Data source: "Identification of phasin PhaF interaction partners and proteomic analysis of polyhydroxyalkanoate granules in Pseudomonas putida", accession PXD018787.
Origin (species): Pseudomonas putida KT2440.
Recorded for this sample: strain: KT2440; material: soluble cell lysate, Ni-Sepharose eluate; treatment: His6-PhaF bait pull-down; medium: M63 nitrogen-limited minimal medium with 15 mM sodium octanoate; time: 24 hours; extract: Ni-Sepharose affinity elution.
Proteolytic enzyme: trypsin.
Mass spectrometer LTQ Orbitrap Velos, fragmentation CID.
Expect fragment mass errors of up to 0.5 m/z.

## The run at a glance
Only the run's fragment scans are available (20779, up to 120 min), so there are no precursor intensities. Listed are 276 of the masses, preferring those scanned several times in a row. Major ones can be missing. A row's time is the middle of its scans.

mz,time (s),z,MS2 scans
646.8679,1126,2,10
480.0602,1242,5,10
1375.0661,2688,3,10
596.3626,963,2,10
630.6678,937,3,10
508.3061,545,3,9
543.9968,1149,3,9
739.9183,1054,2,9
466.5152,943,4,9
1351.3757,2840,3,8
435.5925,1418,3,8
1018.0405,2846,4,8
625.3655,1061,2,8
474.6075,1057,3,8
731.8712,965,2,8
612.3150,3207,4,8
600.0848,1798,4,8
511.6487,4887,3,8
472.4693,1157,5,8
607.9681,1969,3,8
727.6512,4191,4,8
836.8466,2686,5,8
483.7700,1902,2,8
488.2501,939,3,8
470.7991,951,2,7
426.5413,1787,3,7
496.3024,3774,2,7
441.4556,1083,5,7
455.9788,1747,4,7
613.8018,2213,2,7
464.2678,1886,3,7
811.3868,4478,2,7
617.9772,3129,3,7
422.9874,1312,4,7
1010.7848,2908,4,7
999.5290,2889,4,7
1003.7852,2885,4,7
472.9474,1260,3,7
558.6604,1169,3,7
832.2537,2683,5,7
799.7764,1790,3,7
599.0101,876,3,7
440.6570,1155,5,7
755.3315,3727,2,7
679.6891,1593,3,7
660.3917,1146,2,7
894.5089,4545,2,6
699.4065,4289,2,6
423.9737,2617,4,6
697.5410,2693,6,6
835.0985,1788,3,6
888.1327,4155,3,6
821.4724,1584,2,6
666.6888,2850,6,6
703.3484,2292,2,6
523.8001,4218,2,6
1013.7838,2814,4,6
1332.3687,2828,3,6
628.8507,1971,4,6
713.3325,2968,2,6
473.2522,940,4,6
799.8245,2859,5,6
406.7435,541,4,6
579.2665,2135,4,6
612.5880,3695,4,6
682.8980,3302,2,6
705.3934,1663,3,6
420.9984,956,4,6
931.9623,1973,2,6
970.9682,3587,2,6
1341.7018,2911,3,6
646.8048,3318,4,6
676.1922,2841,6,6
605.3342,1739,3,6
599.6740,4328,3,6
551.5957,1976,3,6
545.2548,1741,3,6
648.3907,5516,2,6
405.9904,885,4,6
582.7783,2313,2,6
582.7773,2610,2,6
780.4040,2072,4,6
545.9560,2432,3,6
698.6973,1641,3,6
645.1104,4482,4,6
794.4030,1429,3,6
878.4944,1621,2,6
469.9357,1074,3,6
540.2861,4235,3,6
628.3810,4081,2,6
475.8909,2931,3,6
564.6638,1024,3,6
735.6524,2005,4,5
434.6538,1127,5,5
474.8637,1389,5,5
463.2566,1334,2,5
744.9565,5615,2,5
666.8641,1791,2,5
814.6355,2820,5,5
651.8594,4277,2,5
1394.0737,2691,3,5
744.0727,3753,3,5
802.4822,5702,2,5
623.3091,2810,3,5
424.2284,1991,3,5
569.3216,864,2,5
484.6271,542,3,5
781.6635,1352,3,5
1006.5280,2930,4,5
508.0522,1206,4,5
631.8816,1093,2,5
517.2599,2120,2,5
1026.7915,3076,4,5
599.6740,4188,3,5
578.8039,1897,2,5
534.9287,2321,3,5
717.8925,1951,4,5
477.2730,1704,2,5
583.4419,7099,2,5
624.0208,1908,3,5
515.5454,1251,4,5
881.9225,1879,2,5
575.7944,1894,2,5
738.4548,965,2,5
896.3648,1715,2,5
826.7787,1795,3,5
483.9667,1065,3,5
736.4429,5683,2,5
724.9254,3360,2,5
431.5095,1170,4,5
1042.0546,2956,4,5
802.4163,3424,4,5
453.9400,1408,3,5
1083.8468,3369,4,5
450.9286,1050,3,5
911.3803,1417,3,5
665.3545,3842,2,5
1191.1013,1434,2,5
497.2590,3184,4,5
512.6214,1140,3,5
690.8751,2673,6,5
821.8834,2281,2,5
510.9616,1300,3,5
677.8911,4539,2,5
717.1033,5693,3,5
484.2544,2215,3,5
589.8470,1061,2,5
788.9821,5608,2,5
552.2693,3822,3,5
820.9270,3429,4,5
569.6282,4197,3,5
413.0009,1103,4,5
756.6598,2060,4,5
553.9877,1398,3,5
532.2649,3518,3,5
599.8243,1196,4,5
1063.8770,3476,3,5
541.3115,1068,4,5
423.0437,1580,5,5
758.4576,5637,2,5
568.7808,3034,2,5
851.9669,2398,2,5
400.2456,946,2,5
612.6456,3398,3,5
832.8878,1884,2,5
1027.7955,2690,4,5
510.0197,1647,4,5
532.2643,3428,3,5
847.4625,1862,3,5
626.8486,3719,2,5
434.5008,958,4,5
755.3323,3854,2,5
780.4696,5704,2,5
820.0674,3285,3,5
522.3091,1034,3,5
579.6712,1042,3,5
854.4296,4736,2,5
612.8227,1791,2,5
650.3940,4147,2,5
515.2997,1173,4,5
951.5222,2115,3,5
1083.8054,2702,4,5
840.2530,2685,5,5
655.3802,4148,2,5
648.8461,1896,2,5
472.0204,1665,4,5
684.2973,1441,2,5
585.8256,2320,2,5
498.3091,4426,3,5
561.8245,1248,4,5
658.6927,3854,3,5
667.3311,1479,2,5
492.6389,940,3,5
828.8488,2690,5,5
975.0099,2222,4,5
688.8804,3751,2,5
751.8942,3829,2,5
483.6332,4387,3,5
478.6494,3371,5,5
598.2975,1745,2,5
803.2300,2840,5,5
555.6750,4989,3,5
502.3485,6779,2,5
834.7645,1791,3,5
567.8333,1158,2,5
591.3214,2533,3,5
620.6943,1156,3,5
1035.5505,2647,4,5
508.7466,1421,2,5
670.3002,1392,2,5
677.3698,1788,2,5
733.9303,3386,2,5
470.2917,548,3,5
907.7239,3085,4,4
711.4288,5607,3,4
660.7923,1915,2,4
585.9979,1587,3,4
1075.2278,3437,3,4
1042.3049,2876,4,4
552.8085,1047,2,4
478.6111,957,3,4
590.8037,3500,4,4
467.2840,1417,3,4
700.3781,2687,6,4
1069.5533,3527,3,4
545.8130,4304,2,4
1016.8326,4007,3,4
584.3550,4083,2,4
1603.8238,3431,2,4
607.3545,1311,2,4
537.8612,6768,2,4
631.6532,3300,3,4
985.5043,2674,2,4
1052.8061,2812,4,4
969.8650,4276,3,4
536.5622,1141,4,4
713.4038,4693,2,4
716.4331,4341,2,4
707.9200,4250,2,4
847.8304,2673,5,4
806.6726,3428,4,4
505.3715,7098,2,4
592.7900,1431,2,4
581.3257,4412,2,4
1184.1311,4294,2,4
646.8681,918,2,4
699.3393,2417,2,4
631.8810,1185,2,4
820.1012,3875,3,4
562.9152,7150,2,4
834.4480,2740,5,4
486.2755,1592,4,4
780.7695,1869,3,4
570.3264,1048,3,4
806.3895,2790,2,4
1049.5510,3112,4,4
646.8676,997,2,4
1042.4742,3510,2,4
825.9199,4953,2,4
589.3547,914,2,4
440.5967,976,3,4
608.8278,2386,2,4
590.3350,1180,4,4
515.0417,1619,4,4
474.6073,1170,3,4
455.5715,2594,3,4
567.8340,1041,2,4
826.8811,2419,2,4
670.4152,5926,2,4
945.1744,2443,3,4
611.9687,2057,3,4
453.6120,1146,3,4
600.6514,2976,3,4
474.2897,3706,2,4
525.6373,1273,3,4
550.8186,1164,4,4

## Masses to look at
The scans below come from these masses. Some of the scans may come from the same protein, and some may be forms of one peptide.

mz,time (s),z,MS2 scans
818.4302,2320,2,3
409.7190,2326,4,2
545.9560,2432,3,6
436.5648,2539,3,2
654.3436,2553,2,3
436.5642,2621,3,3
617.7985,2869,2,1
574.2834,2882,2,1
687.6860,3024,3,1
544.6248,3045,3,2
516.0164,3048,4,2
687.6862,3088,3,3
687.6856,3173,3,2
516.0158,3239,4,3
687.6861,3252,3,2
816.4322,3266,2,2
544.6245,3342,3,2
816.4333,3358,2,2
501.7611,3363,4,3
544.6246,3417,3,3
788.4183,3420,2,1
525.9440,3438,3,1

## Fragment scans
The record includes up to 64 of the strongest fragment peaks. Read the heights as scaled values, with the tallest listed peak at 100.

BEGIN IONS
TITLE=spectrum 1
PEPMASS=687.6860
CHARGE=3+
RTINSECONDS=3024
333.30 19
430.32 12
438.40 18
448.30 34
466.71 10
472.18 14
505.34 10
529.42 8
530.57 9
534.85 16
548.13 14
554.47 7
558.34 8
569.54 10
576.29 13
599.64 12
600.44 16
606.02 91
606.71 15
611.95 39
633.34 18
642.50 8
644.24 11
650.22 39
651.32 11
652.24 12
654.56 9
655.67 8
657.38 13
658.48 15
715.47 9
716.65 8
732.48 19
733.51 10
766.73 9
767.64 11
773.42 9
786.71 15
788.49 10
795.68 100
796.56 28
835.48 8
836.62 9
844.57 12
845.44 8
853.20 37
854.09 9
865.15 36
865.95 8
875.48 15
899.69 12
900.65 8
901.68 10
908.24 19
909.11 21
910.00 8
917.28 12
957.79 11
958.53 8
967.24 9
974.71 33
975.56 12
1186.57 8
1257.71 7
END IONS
Candidate peptides: {"IDQDGPK[Carbamidomethyl]LFDSLVKDGEK": "40%", "IDQDGPKLFD[Carbamidomethyl]SLVKDGEK": "25%", "something unlisted": "35%"}
The doubt is over which residue is modified.
From: Polyhydroxyalkanoate granule-associated protein GA2 (PP_5007, Q88D21), if the peptide is right
Identified fragments (first sequence):
  333.30 y3 +GEK
  448.30 y4 +D
  576.29 y5 +K
  788.49 y7 +LV
  875.48 y8 +S
  438.40 y8 2+
  569.54 y10 2+ +FD
  795.68 y14 2+
  853.20 y15 2+ +D
  917.28 y16 2+ +Q
  611.95 y16 3+
  974.71 y17 2+ +D
  650.22 y17 3+
  472.18 b4
  1186.57 b10
  865.15 b15 2+
  558.34 y5-H2O
  657.38 y6-H2O

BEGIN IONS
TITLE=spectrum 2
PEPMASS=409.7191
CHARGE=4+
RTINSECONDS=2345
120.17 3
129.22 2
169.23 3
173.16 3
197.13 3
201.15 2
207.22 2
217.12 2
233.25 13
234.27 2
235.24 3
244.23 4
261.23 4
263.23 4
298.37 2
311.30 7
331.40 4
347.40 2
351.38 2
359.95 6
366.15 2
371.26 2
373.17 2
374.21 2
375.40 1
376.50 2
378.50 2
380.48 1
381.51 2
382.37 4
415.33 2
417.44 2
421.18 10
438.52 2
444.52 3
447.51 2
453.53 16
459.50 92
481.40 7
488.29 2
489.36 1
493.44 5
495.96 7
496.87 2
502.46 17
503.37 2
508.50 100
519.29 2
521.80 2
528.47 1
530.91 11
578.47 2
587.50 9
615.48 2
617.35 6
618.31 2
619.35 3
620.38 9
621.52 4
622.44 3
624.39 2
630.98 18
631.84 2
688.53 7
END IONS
Candidate peptides: {"LFDSLVKDGE[Carbamidomethyl]KAEK": "25%", "LFDSLVKDGEK[Carbamidomethyl]AEK": "25%", "LFDSLVKD[Carbamidomethyl]GEKAEK": "10%", "LFDSLVKDGEKAE[Carbamidomethyl]K": "10%", "something unlisted": "30%"}
The doubt is over which residue is modified.
From: Polyhydroxyalkanoate granule-associated protein GA2 (PP_5007, Q88D21), if the peptide is right
Identified fragments (first sequence):
  481.40 y8 2+
  530.91 y9 2+ +V
  587.50 y10 2+ +L
  630.98 y11 2+ +S
  421.18 y11 3+
  688.53 y12 2+ +D
  508.50 y13 3+ +F
  261.23 b2 +LF
  502.46 y13-H2O 3+
  233.25 a2
  459.50 y12 3+ or b8 2+
  120.17 F immonium

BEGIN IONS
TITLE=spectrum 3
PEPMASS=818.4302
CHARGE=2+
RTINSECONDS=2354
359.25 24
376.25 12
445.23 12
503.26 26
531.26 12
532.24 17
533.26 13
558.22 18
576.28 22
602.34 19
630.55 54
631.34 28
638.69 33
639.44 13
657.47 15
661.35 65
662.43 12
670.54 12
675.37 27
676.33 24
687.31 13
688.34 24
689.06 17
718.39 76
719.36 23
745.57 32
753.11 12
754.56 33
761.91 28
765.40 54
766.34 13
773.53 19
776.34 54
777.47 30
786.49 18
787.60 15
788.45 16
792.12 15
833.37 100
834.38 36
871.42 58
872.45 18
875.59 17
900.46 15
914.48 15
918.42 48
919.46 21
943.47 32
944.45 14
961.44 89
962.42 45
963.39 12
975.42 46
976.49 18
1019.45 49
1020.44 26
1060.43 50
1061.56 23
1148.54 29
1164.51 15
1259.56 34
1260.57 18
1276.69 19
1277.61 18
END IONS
Candidate peptides: {"LFDSLVKDGEKAE[Carbamidomethyl]K": "35%", "LFDSLVKDGEK[Carbamidomethyl]AEK": "35%", "something unlisted": "30%"}
The doubt is over which residue is modified.
From: Polyhydroxyalkanoate granule-associated protein GA2 (PP_5007, Q88D21), if the peptide is right
Identified fragments (first sequence):
  532.24 y4
  661.35 y5 +E
  718.39 y6 +G
  833.37 y7 +D
  961.44 y8 +K
  1060.43 y9 +V
  688.34 y12 2+ +DSL
  761.91 y13 2+ +F
  376.25 b3 +LFD
  576.28 b5 +SL
  675.37 b6 +V
  918.42 b8 +KD
  975.42 b9 +G
  745.57 b13 2+
  445.23 b4-H2O
  558.22 b5-H2O
  786.49 b7-NH3
  900.46 b8-H2O
  662.43 y5 isotope
  719.36 y6 isotope
  834.38 y7 isotope
  919.46 b8 isotope
  962.42 y8 isotope
  976.49 b9 isotope
  1061.56 y9 isotope

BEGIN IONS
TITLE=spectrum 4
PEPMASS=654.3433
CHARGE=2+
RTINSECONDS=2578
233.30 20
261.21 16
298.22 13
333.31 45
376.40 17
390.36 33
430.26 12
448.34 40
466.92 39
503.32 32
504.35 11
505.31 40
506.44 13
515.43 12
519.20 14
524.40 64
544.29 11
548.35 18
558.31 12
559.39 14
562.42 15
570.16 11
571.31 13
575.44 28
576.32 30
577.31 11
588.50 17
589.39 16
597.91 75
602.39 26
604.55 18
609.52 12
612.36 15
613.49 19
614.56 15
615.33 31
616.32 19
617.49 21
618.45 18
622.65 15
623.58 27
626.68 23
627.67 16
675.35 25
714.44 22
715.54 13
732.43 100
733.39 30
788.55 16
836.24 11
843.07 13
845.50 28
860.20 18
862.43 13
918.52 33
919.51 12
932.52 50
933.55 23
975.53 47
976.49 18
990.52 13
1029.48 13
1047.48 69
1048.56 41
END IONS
Candidate peptides: {"LFDSLVKDGE[Carbamidomethyl]K": "30%", "LFDSLVK[Carbamidomethyl]DGEK": "25%", "LFDSLVKD[Carbamidomethyl]GEK": "10%", "something unlisted": "35%"}
The doubt is over which residue is modified.
From: Polyhydroxyalkanoate granule-associated protein GA2 (PP_5007, Q88D21), if the peptide is right
Identified fragments (first sequence):
  333.31 y2 +E[Carbamidomethyl]K
  390.36 y3 +G
  505.31 y4 +D
  732.43 y6 +VK
  845.50 y7 +L
  932.52 y8 +S
  466.92 y8 2+
  1047.48 y9 +D
  524.40 y9 2+
  597.91 y10 2+ +F
  261.21 b2 +LF
  576.32 b5 +DSL
  675.35 b6 +V
  918.52 b8 +KD
  975.53 b9 +G
  714.44 y6-H2O
  558.31 b5-H2O
  548.35 a5
  506.44 y4 isotope
  577.31 b5 isotope
  715.54 y6-H2O isotope
  733.39 y6 isotope
  919.51 b8 isotope
  933.55 y8 isotope
  976.49 b9 isotope
  1048.56 y9 isotope

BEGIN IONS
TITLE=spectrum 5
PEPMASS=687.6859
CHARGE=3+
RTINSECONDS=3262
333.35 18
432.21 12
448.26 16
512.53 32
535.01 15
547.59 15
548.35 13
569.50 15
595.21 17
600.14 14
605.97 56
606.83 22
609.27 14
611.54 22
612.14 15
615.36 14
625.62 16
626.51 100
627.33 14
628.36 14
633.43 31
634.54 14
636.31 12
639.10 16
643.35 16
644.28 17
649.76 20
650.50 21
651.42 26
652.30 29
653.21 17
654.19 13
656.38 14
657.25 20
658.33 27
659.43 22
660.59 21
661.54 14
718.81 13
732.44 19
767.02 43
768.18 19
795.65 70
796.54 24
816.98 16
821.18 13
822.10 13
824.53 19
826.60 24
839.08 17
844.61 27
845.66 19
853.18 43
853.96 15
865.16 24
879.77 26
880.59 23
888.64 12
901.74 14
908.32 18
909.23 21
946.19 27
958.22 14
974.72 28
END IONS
Candidate peptides: {"IDQDGPKLFDSLVK[Carbamidomethyl]DGEK": "65%", "IDQDGPKLFDSLVKD[Carbamidomethyl]GEK": "10%", "IDQDGPKLFDSLVKDGE[Carbamidomethyl]K": "10%", "something unlisted": "15%"}
The doubt is over which residue is modified.
From: Polyhydroxyalkanoate granule-associated protein GA2 (PP_5007, Q88D21)
Identified fragments (first sequence):
  333.35 y3 +GEK
  448.26 y4 +D
  633.43 y5 +K[Carbamidomethyl]
  732.44 y6 +V
  767.02 y13 2+
  795.65 y14 2+ +G
  853.18 y15 2+ +D
  974.72 y17 2+ +DQ
  626.51 b6
  865.16 b15 2+
  958.22 b17 2+ +GE
  609.27 b6-NH3 or b11 2+
  627.33 b6 isotope
  634.54 y5 isotope

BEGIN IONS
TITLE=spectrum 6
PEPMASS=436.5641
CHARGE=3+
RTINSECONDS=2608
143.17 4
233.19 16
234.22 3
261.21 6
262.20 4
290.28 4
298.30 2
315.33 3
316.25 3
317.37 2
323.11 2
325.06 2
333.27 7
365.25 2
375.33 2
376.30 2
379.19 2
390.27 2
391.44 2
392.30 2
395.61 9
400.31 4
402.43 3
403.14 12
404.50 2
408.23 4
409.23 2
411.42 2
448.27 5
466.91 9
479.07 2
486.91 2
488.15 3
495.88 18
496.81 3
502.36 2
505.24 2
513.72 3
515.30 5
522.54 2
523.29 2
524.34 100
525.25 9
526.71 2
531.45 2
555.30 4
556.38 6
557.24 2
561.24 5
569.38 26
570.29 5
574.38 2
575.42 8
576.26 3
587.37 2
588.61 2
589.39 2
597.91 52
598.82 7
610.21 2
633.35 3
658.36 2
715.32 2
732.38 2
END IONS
Candidate peptides: unidentified

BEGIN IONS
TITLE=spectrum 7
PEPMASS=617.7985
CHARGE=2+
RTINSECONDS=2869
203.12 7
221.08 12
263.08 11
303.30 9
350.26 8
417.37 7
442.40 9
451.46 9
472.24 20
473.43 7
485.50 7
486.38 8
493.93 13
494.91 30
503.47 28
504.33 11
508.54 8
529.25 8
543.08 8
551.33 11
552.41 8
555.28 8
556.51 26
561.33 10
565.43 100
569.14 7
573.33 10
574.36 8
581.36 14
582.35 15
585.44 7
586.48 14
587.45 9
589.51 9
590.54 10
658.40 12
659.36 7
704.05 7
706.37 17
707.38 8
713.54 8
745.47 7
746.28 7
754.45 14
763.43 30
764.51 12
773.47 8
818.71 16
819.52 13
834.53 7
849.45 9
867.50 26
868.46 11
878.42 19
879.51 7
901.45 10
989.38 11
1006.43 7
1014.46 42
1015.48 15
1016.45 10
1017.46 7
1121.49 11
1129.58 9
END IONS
Candidate peptides: {"IDQDGPKLFDS": "99%"}
From: Polyhydroxyalkanoate granule-associated protein GA2 (PP_5007, Q88D21)
Identified fragments:
  221.08 y2 +DS
  706.37 y6
  763.43 y7 +G
  878.42 y8 +D
  1006.43 y9 +Q
  1121.49 y10 +D
  561.33 y10 2+
  472.24 b4
  529.25 b5 +G
  754.45 b7 +PK
  867.50 b8 +L
  1014.46 b9 +F
  1129.58 b10 +D
  565.43 b10 2+
  203.12 y2-H2O
  745.47 y7-H2O
  849.45 b8-H2O
  473.43 b4 isotope
  707.38 y6 isotope
  764.51 y7 isotope
  868.46 b8 isotope
  879.51 y8 isotope
  1015.48 b9 isotope

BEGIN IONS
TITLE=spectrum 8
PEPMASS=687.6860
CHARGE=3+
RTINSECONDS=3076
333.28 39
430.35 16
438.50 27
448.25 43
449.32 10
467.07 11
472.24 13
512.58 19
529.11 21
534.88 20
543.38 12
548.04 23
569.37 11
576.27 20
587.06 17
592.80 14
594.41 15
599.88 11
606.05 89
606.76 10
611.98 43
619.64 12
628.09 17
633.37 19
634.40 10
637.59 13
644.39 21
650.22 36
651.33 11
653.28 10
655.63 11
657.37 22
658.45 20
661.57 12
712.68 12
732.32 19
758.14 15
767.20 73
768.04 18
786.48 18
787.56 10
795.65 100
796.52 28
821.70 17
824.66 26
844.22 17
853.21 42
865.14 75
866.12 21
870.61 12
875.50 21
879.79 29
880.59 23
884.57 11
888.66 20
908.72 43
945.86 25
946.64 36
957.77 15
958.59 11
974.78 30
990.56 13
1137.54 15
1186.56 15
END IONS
Candidate peptides: {"IDQDGPK[Carbamidomethyl]LFDSLVKDGEK": "50%", "[Carbamidomethyl]-IDQDGPKLFDSLVKDGEK": "15%", "something unlisted": "35%"}
The doubt is over which residue is modified.
From: Polyhydroxyalkanoate granule-associated protein GA2 (PP_5007, Q88D21), if the peptide is right
Identified fragments (first sequence):
  333.28 y3 +GEK
  448.25 y4 +D
  576.27 y5 +K
  875.50 y8 +SLV
  438.50 y8 2+
  990.56 y9 +D
  1137.54 y10 +F
  767.20 y13 2+ +PK[Carbamidomethyl]L
  795.65 y14 2+ +G
  853.21 y15 2+ +D
  611.98 y16 3+ +Q
  974.78 y17 2+ +D
  650.22 y17 3+
  472.24 b4
  1186.56 b10
  637.59 b11 2+ +S
  865.14 b15 2+
  657.37 y6-H2O
  884.57 b16-H2O 2+
  569.37 y10 2+ or y15 3+
  449.32 y4 isotope

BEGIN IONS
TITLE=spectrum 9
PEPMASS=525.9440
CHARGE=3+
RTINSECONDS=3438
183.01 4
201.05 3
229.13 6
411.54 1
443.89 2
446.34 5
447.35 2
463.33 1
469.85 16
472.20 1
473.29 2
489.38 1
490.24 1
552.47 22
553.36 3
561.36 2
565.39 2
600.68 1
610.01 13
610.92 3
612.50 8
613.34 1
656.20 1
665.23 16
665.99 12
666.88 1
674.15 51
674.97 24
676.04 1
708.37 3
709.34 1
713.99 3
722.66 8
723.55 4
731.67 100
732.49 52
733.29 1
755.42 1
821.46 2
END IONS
Candidate peptides: {"IDQ[Deamidated]DGPKLFDSLVK": "95%"}
From: Polyhydroxyalkanoate granule-associated protein GA2 (PP_5007, Q88D21)
Identified fragments:
  446.34 y4
  561.36 y5 +D
  708.37 y6 +F
  821.46 y7 +L
  552.47 y10 2+ +GPK
  610.01 y11 2+ +D
  674.15 y12 2+ +Q[Deamidated]
  731.67 y13 2+ +D
  755.42 b7
  201.05 a2
  447.35 y4 isotope
  709.34 y6 isotope

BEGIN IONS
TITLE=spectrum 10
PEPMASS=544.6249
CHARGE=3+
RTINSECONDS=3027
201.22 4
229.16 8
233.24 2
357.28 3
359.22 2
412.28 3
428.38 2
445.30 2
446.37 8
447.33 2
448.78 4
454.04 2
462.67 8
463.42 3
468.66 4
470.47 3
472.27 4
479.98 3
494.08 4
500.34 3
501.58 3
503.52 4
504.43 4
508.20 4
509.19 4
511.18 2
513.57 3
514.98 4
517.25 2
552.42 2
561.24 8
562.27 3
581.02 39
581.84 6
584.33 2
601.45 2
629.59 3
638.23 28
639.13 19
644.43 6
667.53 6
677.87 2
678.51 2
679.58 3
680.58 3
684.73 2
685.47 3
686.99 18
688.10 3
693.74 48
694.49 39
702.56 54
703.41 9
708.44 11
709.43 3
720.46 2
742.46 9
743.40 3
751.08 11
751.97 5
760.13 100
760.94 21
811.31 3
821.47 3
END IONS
Compared with scan 9, this peptide measures about 56.04 Da heavier. Recurring here: scan 9's y4, y5, y6 and y7. Moved by the same mass, divided by the ion's charge: that scan's b7 to 811.31, y11 2+ to 638.23, y12 2+ to 702.56, y13 2+ to 760.13.
Candidate peptides: {"IDQDGPK[Carbamidomethyl]LFDSLVK": "90%"}
From: Polyhydroxyalkanoate granule-associated protein GA2 (PP_5007, Q88D21)
Identified fragments:
  359.22 y3 +LVK
  446.37 y4 +S
  561.24 y5 +D
  708.44 y6 +F
  821.47 y7 +L
  581.02 y10 2+ +GPK[Carbamidomethyl]
  638.23 y11 2+ +D
  702.56 y12 2+ +Q
  760.13 y13 2+ +D
  229.16 b2 +ID
  357.28 b3 +Q
  472.27 b4 +D
  811.31 b7 +GPK[Carbamidomethyl]
  693.74 b12 2+
  751.08 y13-H2O 2+
  447.33 y4 isotope
  562.27 y5 isotope
  709.43 y6 isotope

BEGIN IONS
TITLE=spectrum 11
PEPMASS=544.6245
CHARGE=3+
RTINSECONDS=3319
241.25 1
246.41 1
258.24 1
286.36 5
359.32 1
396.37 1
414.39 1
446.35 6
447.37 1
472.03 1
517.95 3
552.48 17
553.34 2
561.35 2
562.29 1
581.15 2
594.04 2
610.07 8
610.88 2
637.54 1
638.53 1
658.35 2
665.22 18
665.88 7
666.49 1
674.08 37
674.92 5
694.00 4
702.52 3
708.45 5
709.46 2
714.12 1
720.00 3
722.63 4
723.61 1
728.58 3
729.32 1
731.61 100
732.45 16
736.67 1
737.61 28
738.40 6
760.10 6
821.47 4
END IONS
The same precursor as scan 10, but 5 min later. A modification may sit on another residue here, which would move the fragments between the two sites. Recurring here: that scan's b12 2+, y4, y5, y6 and y7.
Candidate peptides: {"[Carbamidomethyl]-IDQDGPKLFDSLVK": "50%", "ID[Carbamidomethyl]QDGPKLFDSLVK": "15%", "something unlisted": "35%"}
The doubt is over which residue is modified.
From: Polyhydroxyalkanoate granule-associated protein GA2 (PP_5007, Q88D21), if the peptide is right
Identified fragments (first sequence):
  446.35 y4
  561.35 y5 +D
  708.45 y6 +F
  821.47 y7 +L
  552.48 y10 2+ +GPK
  610.07 y11 2+ +D
  674.08 y12 2+ +Q
  731.61 y13 2+ +D
  594.04 b10 2+
  694.00 b12 2+ +SL
  447.37 y4 isotope
  709.46 y6 isotope

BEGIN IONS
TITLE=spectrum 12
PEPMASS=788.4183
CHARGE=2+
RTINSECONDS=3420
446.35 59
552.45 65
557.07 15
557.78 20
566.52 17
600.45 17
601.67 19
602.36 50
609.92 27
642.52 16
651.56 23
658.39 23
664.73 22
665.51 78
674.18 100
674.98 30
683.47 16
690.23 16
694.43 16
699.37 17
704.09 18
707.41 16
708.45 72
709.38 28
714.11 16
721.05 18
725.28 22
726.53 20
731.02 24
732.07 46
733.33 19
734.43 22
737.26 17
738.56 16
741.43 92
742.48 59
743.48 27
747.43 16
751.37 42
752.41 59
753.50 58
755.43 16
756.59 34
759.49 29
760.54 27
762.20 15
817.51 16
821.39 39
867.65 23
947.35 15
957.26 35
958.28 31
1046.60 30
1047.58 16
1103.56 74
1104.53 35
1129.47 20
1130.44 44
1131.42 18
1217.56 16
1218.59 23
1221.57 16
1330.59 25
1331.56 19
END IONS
Same neutral mass as scan 9, at another charge and at about the same time. Shared peaks include that scan's b7, y4, y6, y7, y10 2+, y11 2+, y12 2+ and y13 2+.
Candidate peptides: {"IDQ[Deamidated]DGPKLFDSLVK": "85%", "something unlisted": "15%"}
From: Polyhydroxyalkanoate granule-associated protein GA2 (PP_5007, Q88D21)
Identified fragments:
  446.35 y4
  708.45 y6 +FD
  821.39 y7 +L
  1046.60 y9 +PK
  1103.56 y10 +G
  552.45 y10 2+
  1218.59 y11 +D
  609.92 y11 2+
  674.18 y12 2+ +Q[Deamidated]
  732.07 y13 2+ +D
  755.43 b7
  1130.44 b10 +LFD
  1217.56 b11 +S
  1330.59 b12 +L
  737.26 b7-H2O
  709.38 y6 isotope
  1047.58 y9 isotope
  1104.53 y10 isotope
  1131.42 b10 isotope
  1331.56 b12 isotope

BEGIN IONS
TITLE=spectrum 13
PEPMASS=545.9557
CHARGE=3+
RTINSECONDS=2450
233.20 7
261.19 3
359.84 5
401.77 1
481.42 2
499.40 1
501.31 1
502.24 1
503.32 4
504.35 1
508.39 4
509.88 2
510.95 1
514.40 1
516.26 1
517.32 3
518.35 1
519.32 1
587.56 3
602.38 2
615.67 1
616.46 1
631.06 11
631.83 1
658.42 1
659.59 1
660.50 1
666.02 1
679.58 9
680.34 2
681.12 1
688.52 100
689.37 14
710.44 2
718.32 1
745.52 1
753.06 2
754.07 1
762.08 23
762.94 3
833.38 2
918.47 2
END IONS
Candidate peptides: {"LFDSLVKDGEKAE[Carbamidomethyl]K": "25%", "LFDSLVKDGEK[Carbamidomethyl]AEK": "25%", "LFDSLVKDGE[Carbamidomethyl]KAEK": "20%", "something unlisted": "30%"}
The doubt is over which residue is modified.
From: Polyhydroxyalkanoate granule-associated protein GA2 (PP_5007, Q88D21), if the peptide is right
Identified fragments (first sequence):
  359.84 y6 2+
  587.56 y10 2+
  631.06 y11 2+ +S
  688.52 y12 2+ +D
  762.08 y13 2+ +F
  508.39 y13 3+
  261.19 b2 +LF
  679.58 y12-H2O 2+
  753.06 y13-H2O 2+
  233.20 a2

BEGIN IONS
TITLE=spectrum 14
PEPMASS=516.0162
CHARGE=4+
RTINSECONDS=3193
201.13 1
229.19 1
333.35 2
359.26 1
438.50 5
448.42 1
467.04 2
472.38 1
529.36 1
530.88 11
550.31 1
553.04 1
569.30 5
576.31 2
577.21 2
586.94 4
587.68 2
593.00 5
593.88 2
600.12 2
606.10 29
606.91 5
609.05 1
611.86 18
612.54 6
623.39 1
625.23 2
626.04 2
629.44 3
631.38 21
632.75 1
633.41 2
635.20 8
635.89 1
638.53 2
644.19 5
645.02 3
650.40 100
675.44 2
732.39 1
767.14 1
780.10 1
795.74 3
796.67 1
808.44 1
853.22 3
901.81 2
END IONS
Candidate peptides: {"IDQDGPK[Carbamidomethyl]LFDSLVKDGEK": "40%", "IDQD[Carbamidomethyl]GPKLFDSLVKDGEK": "10%", "[Carbamidomethyl]-IDQDGPKLFDSLVKDGEK": "5%", "something unlisted": "45%"}
The doubt is over which residue is modified.
From: Polyhydroxyalkanoate granule-associated protein GA2 (PP_5007, Q88D21), if the peptide is right
Identified fragments (first sequence):
  333.35 y3 +GEK
  438.50 y8 2+
  795.74 y14 2+
  530.88 y14 3+
  853.22 y15 2+ +D
  611.86 y16 3+ +Q
  650.40 y17 3+ +D
  606.10 y16-NH3 3+ or y16-H2O 3+

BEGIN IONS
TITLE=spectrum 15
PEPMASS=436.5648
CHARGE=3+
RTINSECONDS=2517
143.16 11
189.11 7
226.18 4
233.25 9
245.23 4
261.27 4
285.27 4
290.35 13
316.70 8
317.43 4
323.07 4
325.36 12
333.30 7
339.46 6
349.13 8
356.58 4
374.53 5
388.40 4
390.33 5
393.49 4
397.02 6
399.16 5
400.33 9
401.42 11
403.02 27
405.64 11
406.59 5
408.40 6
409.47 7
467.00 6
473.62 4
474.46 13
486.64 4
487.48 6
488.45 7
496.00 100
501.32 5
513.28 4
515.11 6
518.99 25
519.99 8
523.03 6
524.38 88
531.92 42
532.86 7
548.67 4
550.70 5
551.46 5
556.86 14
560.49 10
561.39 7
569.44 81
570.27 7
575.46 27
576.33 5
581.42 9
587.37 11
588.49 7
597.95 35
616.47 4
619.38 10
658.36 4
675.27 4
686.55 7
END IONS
Candidate peptides: {"LFDSLVKDGE[Carbamidomethyl]K": "50%", "LFDSLVK[Carbamidomethyl]DGEK": "10%", "LFDSLVKD[Carbamidomethyl]GEK": "10%", "something unlisted": "30%"}
The doubt is over which residue is modified.
From: Polyhydroxyalkanoate granule-associated protein GA2 (PP_5007, Q88D21), if the peptide is right
Identified fragments (first sequence):
  333.30 y2 +E[Carbamidomethyl]K
  390.33 y3 +G
  524.38 y9 2+
  597.95 y10 2+ +F
  261.27 b2 +LF
  675.27 b6
  581.42 b10 2+
  233.25 a2

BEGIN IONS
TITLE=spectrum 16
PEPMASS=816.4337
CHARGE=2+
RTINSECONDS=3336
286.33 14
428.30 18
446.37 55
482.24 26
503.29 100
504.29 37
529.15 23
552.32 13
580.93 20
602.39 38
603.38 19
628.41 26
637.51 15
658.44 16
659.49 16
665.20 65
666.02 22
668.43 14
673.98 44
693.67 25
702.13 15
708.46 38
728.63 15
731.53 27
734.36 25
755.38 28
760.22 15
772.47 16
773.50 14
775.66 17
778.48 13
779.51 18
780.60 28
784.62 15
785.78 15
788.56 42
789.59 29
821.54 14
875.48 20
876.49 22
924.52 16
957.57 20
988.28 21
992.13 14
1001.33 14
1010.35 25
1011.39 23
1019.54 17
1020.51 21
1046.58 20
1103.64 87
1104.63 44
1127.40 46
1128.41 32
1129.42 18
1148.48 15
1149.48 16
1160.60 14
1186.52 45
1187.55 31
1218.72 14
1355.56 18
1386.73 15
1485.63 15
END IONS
Candidate peptides: {"[Carbamidomethyl]-IDQDGPKLFDSLVK": "45%", "ID[Carbamidomethyl]QDGPKLFDSLVK": "25%", "something unlisted": "30%"}
The doubt is over which residue is modified.
From: Polyhydroxyalkanoate granule-associated protein GA2 (PP_5007, Q88D21), if the peptide is right
Identified fragments (first sequence):
  446.37 y4
  708.46 y6 +FD
  821.54 y7 +L
  1046.58 y9 +PK
  1103.64 y10 +G
  552.32 y10 2+
  1218.72 y11 +D
  673.98 y12 2+ +Q
  731.53 y13 2+ +D
  286.33 b2 +[Carbamidomethyl]-ID
  529.15 b4 +QD
  924.52 b8
  1186.52 b10 +FD
  637.51 b11 2+ +S
  1386.73 b12 +L
  1485.63 b13 +V
  428.30 y4-H2O
  665.20 b6-H2O
  666.02 b6-H2O isotope
  1104.63 y10 isotope
  1187.55 b10 isotope

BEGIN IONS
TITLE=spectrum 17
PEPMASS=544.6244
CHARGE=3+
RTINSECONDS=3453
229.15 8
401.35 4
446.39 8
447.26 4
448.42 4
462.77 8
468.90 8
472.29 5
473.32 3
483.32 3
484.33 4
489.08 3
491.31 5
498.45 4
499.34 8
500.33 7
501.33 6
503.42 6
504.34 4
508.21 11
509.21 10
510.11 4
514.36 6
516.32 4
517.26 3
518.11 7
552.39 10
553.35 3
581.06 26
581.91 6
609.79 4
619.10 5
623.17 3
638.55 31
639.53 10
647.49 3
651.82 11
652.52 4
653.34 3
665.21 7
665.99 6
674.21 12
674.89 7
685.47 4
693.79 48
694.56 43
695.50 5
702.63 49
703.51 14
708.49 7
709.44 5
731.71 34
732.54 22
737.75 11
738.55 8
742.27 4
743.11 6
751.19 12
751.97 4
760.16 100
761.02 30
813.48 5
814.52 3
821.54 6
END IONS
The same precursor as scan 10, but 7 min later. Recurring here: that scan's b12 2+, y4, y6, y7, y10 2+, y11 2+, y12 2+ and y13 2+.
Candidate peptides: {"IDQDGPK[Carbamidomethyl]LFDSLVK": "85%", "something unlisted": "15%"}
From: Polyhydroxyalkanoate granule-associated protein GA2 (PP_5007, Q88D21)
Identified fragments:
  446.39 y4
  708.49 y6 +FD
  821.54 y7 +L
  552.39 y9 2+ +PK[Carbamidomethyl]
  581.06 y10 2+ +G
  638.55 y11 2+ +D
  702.63 y12 2+ +Q
  468.90 y12 3+
  760.16 y13 2+ +D
  472.29 b4
  462.77 b8 2+
  693.79 b12 2+

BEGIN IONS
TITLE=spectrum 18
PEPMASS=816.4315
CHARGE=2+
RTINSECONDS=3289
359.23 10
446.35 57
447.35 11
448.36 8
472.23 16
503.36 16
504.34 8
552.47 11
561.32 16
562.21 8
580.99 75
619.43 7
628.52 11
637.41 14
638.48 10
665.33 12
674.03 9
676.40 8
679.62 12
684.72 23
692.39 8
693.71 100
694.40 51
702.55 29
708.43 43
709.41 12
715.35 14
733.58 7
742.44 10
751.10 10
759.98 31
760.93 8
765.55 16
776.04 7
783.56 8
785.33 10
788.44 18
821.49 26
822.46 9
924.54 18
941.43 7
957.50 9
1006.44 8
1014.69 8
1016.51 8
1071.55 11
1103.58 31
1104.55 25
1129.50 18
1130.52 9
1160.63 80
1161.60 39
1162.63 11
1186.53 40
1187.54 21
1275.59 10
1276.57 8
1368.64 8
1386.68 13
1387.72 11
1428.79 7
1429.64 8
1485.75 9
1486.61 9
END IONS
Same neutral mass as scan 17, at another charge, but 3 min earlier. The peaks in common include that scan's b4, y4, y6, y7, y9 2+, y10 2+, y12 2+ and y13 2+.
Candidate peptides: {"IDQDGPK[Carbamidomethyl]LFDSLVK": "90%"}
From: Polyhydroxyalkanoate granule-associated protein GA2 (PP_5007, Q88D21)
Identified fragments:
  359.23 y3 +LVK
  446.35 y4 +S
  561.32 y5 +D
  708.43 y6 +F
  821.49 y7 +L
  1103.58 y9 +PK[Carbamidomethyl]
  552.47 y9 2+
  1160.63 y10 +G
  580.99 y10 2+
  1275.59 y11 +D
  702.55 y12 2+ +Q
  759.98 y13 2+ +D
  472.23 b4
  924.54 b8
  1071.55 b9 +F
  1186.53 b10 +D
  637.41 b11 2+ +S
  1386.68 b12 +L
  1485.75 b13 +V
  1368.64 b12-H2O
  693.71 b12 2+ or y12-H2O 2+
  447.35 y4 isotope
  562.21 y5 isotope
  709.41 y6 isotope
  822.46 y7 isotope
  1104.55 y9 isotope
  1161.60 y10 isotope
  1187.54 b10 isotope
  1276.57 y11 isotope
  1387.72 b12 isotope
  1486.61 b13 isotope

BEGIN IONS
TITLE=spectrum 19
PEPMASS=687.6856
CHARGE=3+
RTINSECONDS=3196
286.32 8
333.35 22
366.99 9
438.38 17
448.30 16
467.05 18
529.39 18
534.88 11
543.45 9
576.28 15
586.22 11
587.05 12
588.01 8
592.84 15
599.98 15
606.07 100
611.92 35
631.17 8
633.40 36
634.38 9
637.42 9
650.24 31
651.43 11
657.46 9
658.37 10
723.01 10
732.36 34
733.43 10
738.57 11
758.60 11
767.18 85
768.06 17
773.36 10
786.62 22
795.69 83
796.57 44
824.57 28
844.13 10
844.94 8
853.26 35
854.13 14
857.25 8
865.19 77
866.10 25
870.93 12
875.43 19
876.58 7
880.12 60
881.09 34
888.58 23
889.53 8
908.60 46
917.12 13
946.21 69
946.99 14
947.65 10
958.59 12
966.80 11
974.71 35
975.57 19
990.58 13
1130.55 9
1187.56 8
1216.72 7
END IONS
Candidate peptides: {"[Carbamidomethyl]-IDQDGPKLFDSLVKDGEK": "35%", "ID[Carbamidomethyl]QDGPKLFDSLVKDGEK": "20%", "IDQDGPK[Carbamidomethyl]LFDSLVKDGEK": "5%", "IDQD[Carbamidomethyl]GPKLFDSLVKDGEK": "5%", "something unlisted": "35%"}
The doubt is over which residue is modified.
From: Polyhydroxyalkanoate granule-associated protein GA2 (PP_5007, Q88D21), if the peptide is right
Identified fragments (first sequence):
  333.35 y3 +GEK
  448.30 y4 +D
  576.28 y5 +K
  875.43 y8 +SLV
  438.38 y8 2+
  990.58 y9 +D
  738.57 y13 2+
  767.18 y14 2+ +G
  824.57 y15 2+ +D
  888.58 y16 2+ +Q
  946.21 y17 2+ +D
  631.17 y17 3+
  286.32 b2 +[Carbamidomethyl]-ID
  529.39 b4 +QD
  586.22 b5 +G
  637.42 b11 2+
  865.19 b15 2+
  657.46 y6-H2O
  658.37 y6-NH3
  876.58 y8 isotope

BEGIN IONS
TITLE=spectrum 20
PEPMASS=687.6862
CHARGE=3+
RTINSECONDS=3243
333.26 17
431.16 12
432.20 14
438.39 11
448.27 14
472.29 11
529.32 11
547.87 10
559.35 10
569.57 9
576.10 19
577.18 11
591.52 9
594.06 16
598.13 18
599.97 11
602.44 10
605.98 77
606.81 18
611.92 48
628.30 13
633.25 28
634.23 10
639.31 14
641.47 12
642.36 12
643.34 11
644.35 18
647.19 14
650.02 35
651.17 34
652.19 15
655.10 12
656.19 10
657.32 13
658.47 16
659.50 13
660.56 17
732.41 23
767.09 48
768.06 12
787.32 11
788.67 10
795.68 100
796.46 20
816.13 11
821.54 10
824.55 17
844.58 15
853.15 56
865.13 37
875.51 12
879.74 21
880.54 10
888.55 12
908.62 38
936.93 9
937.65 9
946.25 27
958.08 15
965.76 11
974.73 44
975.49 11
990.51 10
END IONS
Against scan 10, this peptide measures about 429.18 Da heavier. Shared peaks include scan 10's b4. Moved by the same mass, divided by the ion's charge: that scan's y4 to 875.51 (y8 here), y5 to 990.51 (y9 here), y10 2+ to 795.68 (y14 2+ here), y11 2+ to 853.15 (y15 2+ here), y13 2+ to 974.73 (y17 2+ here).
Candidate peptides: {"IDQDGPK[Carbamidomethyl]LFDSLVKDGEK": "55%", "IDQDGPKLFD[Carbamidomethyl]SLVKDGEK": "5%", "[Carbamidomethyl]-IDQDGPKLFDSLVKDGEK": "5%", "something unlisted": "35%"}
The doubt is over which residue is modified.
From: Polyhydroxyalkanoate granule-associated protein GA2 (PP_5007, Q88D21), if the peptide is right
Identified fragments (first sequence):
  333.26 y3 +GEK
  448.27 y4 +D
  576.10 y5 +K
  875.51 y8 +SLV
  990.51 y9 +D
  569.57 y10 2+ +F
  767.09 y13 2+ +PK[Carbamidomethyl]L
  795.68 y14 2+ +G
  853.15 y15 2+ +D
  611.92 y16 3+ +Q
  974.73 y17 2+ +D
  650.02 y17 3+
  472.29 b4
  529.32 b5 +G
  594.06 b10 2+
  865.13 b15 2+
  958.08 b17 2+ +GE

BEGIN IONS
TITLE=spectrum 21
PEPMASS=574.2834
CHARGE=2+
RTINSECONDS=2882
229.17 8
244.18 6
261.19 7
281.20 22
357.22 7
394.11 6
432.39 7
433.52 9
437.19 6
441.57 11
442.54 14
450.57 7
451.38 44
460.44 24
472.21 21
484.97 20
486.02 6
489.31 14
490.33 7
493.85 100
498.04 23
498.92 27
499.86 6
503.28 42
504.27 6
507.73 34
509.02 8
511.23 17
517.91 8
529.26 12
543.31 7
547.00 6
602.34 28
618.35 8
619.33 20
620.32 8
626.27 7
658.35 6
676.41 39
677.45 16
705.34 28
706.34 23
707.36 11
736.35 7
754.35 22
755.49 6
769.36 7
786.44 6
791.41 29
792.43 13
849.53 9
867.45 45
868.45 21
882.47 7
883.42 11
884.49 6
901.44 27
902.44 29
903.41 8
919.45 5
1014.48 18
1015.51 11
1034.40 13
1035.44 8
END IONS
Relative to scan 7, the neutral mass is about 87.03 Da lighter. Shared peaks include scan 7's b4, b5, b7, b8 and b9. Moved by the same mass: scan 7's y6 to 619.33 (y5 here), y7 to 676.41 (y6 here), y8 to 791.41 (y7 here), y9 to 919.45 (y8 here), y10 to 1034.40 (y9 here).
Candidate peptides: {"IDQDGPKLFD": "99%"}
From: Polyhydroxyalkanoate granule-associated protein GA2 (PP_5007, Q88D21)
Identified fragments:
  281.20 y2 +FD
  394.11 y3 +L
  619.33 y5 +PK
  676.41 y6 +G
  791.41 y7 +D
  919.45 y8 +Q
  460.44 y8 2+
  1034.40 y9 +D
  517.91 y9 2+
  229.17 b2 +ID
  357.22 b3 +Q
  472.21 b4 +D
  529.26 b5 +G
  626.27 b6 +P
  754.35 b7 +K
  867.45 b8 +L
  1014.48 b9 +F
  507.73 b9 2+
  602.34 y5-NH3
  658.35 y6-H2O
  901.44 y8-H2O
  902.44 y8-NH3
  451.38 y8-H2O 2+
  511.23 b5-H2O
  736.35 b7-H2O
  849.53 b8-H2O
  620.32 y5 isotope
  677.45 y6 isotope
  755.49 b7 isotope
  792.43 y7 isotope
  868.45 b8 isotope
  903.41 y8-NH3 isotope
  1015.51 b9 isotope
  1035.44 y9 isotope

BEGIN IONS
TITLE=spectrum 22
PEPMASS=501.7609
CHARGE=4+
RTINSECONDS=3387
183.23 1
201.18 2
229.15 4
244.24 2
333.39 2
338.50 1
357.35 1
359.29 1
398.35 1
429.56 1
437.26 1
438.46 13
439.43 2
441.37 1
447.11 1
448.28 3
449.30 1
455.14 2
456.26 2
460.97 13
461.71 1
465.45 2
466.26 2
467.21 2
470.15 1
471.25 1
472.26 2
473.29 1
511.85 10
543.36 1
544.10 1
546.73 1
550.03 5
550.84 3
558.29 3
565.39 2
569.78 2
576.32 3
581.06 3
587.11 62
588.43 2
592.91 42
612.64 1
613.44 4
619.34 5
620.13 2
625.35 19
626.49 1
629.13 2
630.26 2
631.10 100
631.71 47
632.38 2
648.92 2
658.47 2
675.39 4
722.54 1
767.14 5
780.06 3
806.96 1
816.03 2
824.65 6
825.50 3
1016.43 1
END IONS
Compared with scan 10, the neutral mass is about 372.16 Da heavier. Shared peaks include scan 10's b2 and b4. Shifted by that mass, divided by the ion's charge: scan 10's y10 2+ to 767.14 (y14 2+ here), y11 2+ to 824.65 (y15 2+ here).
Candidate peptides: {"IDQDGPKLFDSLVKDGEK": "99%"}
From: Polyhydroxyalkanoate granule-associated protein GA2 (PP_5007, Q88D21)
Identified fragments:
  448.28 y4
  576.32 y5 +K
  675.39 y6 +V
  438.46 y8 2+ +SL
  767.14 y14 2+
  511.85 y14 3+
  824.65 y15 2+ +D
  550.03 y15 3+
  592.91 y16 3+ +Q
  631.10 y17 3+ +D
  229.15 b2 +ID
  472.26 b4 +QD
  558.29 y5-H2O
  455.14 b4-NH3
  201.18 a2

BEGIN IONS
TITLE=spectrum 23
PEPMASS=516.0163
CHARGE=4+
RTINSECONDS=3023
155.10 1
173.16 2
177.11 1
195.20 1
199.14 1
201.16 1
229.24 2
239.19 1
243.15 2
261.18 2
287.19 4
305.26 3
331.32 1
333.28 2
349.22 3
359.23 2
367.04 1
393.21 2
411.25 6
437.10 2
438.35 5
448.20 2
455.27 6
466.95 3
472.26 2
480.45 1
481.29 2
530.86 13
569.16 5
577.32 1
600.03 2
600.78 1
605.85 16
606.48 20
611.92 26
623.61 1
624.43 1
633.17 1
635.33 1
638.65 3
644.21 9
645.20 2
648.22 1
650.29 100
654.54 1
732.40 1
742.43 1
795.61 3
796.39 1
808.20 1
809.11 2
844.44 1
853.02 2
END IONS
Candidate peptides: {"IDQDGPKLFDSLVK[Carbamidomethyl]DGEK": "45%", "IDQDGPK[Carbamidomethyl]LFDSLVKDGEK": "10%", "IDQDGPKLFDSLVKDGE[Carbamidomethyl]K": "5%", "something unlisted": "40%"}
The doubt is over which residue is modified.
From: Polyhydroxyalkanoate granule-associated protein GA2 (PP_5007, Q88D21), if the peptide is right
Identified fragments (first sequence):
  466.95 y8 2+
  795.61 y14 2+
  530.86 y14 3+
  569.16 y15 3+ +D
  611.92 y16 3+ +Q
  650.29 y17 3+ +D
  605.85 y16-H2O 3+
  644.21 y17-H2O 3+
  455.27 b4-NH3
  600.03 b11-H2O 2+

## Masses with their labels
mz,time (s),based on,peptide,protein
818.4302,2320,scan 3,LFDSLVKDGEKAE[Carbamidomethyl]K (only a guess),"Polyhydroxyalkanoate granule-associated protein GA2 (Q88D21), if the peptide is right"
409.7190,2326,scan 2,LFDSLVKDGE[Carbamidomethyl]KAEK (only a guess),"Polyhydroxyalkanoate granule-associated protein GA2 (Q88D21), if the peptide is right"
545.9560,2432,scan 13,LFDSLVKDGEKAE[Carbamidomethyl]K (only a guess),"Polyhydroxyalkanoate granule-associated protein GA2 (Q88D21), if the peptide is right"
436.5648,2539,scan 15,LFDSLVKDGE[Carbamidomethyl]K (only a guess),"Polyhydroxyalkanoate granule-associated protein GA2 (Q88D21), if the peptide is right"
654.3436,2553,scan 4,LFDSLVKDGE[Carbamidomethyl]K (only a guess),"Polyhydroxyalkanoate granule-associated protein GA2 (Q88D21), if the peptide is right"
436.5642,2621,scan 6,unknown,-
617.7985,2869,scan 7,IDQDGPKLFDS,Polyhydroxyalkanoate granule-associated protein GA2 (Q88D21)
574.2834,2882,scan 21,IDQDGPKLFD,Polyhydroxyalkanoate granule-associated protein GA2 (Q88D21)
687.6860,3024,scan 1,IDQDGPK[Carbamidomethyl]LFDSLVKDGEK (only a guess),"Polyhydroxyalkanoate granule-associated protein GA2 (Q88D21), if the peptide is right"
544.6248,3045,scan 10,IDQDGPK[Carbamidomethyl]LFDSLVK,Polyhydroxyalkanoate granule-associated protein GA2 (Q88D21)
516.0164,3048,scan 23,IDQDGPKLFDSLVK[Carbamidomethyl]DGEK (only a guess),"Polyhydroxyalkanoate granule-associated protein GA2 (Q88D21), if the peptide is right"
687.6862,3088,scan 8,IDQDGPK[Carbamidomethyl]LFDSLVKDGEK (uncertain),"Polyhydroxyalkanoate granule-associated protein GA2 (Q88D21), if the peptide is right"
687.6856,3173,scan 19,[Carbamidomethyl]-IDQDGPKLFDSLVKDGEK (only a guess),"Polyhydroxyalkanoate granule-associated protein GA2 (Q88D21), if the peptide is right"
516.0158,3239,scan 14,IDQDGPK[Carbamidomethyl]LFDSLVKDGEK (only a guess),"Polyhydroxyalkanoate granule-associated protein GA2 (Q88D21), if the peptide is right"
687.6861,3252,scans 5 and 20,IDQDGPKLFDSLVK[Carbamidomethyl]DGEK (site uncertain),Polyhydroxyalkanoate granule-associated protein GA2 (Q88D21)
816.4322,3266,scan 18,IDQDGPK[Carbamidomethyl]LFDSLVK,Polyhydroxyalkanoate granule-associated protein GA2 (Q88D21)
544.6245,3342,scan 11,[Carbamidomethyl]-IDQDGPKLFDSLVK (uncertain),"Polyhydroxyalkanoate granule-associated protein GA2 (Q88D21), if the peptide is right"
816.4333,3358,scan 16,[Carbamidomethyl]-IDQDGPKLFDSLVK (only a guess),"Polyhydroxyalkanoate granule-associated protein GA2 (Q88D21), if the peptide is right"
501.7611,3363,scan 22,IDQDGPKLFDSLVKDGEK,Polyhydroxyalkanoate granule-associated protein GA2 (Q88D21)
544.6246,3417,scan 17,IDQDGPK[Carbamidomethyl]LFDSLVK,Polyhydroxyalkanoate granule-associated protein GA2 (Q88D21)
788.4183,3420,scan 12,IDQ[Deamidated]DGPKLFDSLVK,Polyhydroxyalkanoate granule-associated protein GA2 (Q88D21)
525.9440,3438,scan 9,IDQ[Deamidated]DGPKLFDSLVK,Polyhydroxyalkanoate granule-associated protein GA2 (Q88D21)

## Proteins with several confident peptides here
- Scans 5, 7, 9, 10, 12, 17, 18, 21 and 22: 4 peptides of Polyhydroxyalkanoate granule-associated protein GA2 (PP_5007, Q88D21). These scans cover residues 36-53 of its 261 residues. Scans 1, 2, 3, 4, 8, 11, 13, 14, 15, 16, 19, 20 and 23 may belong here too.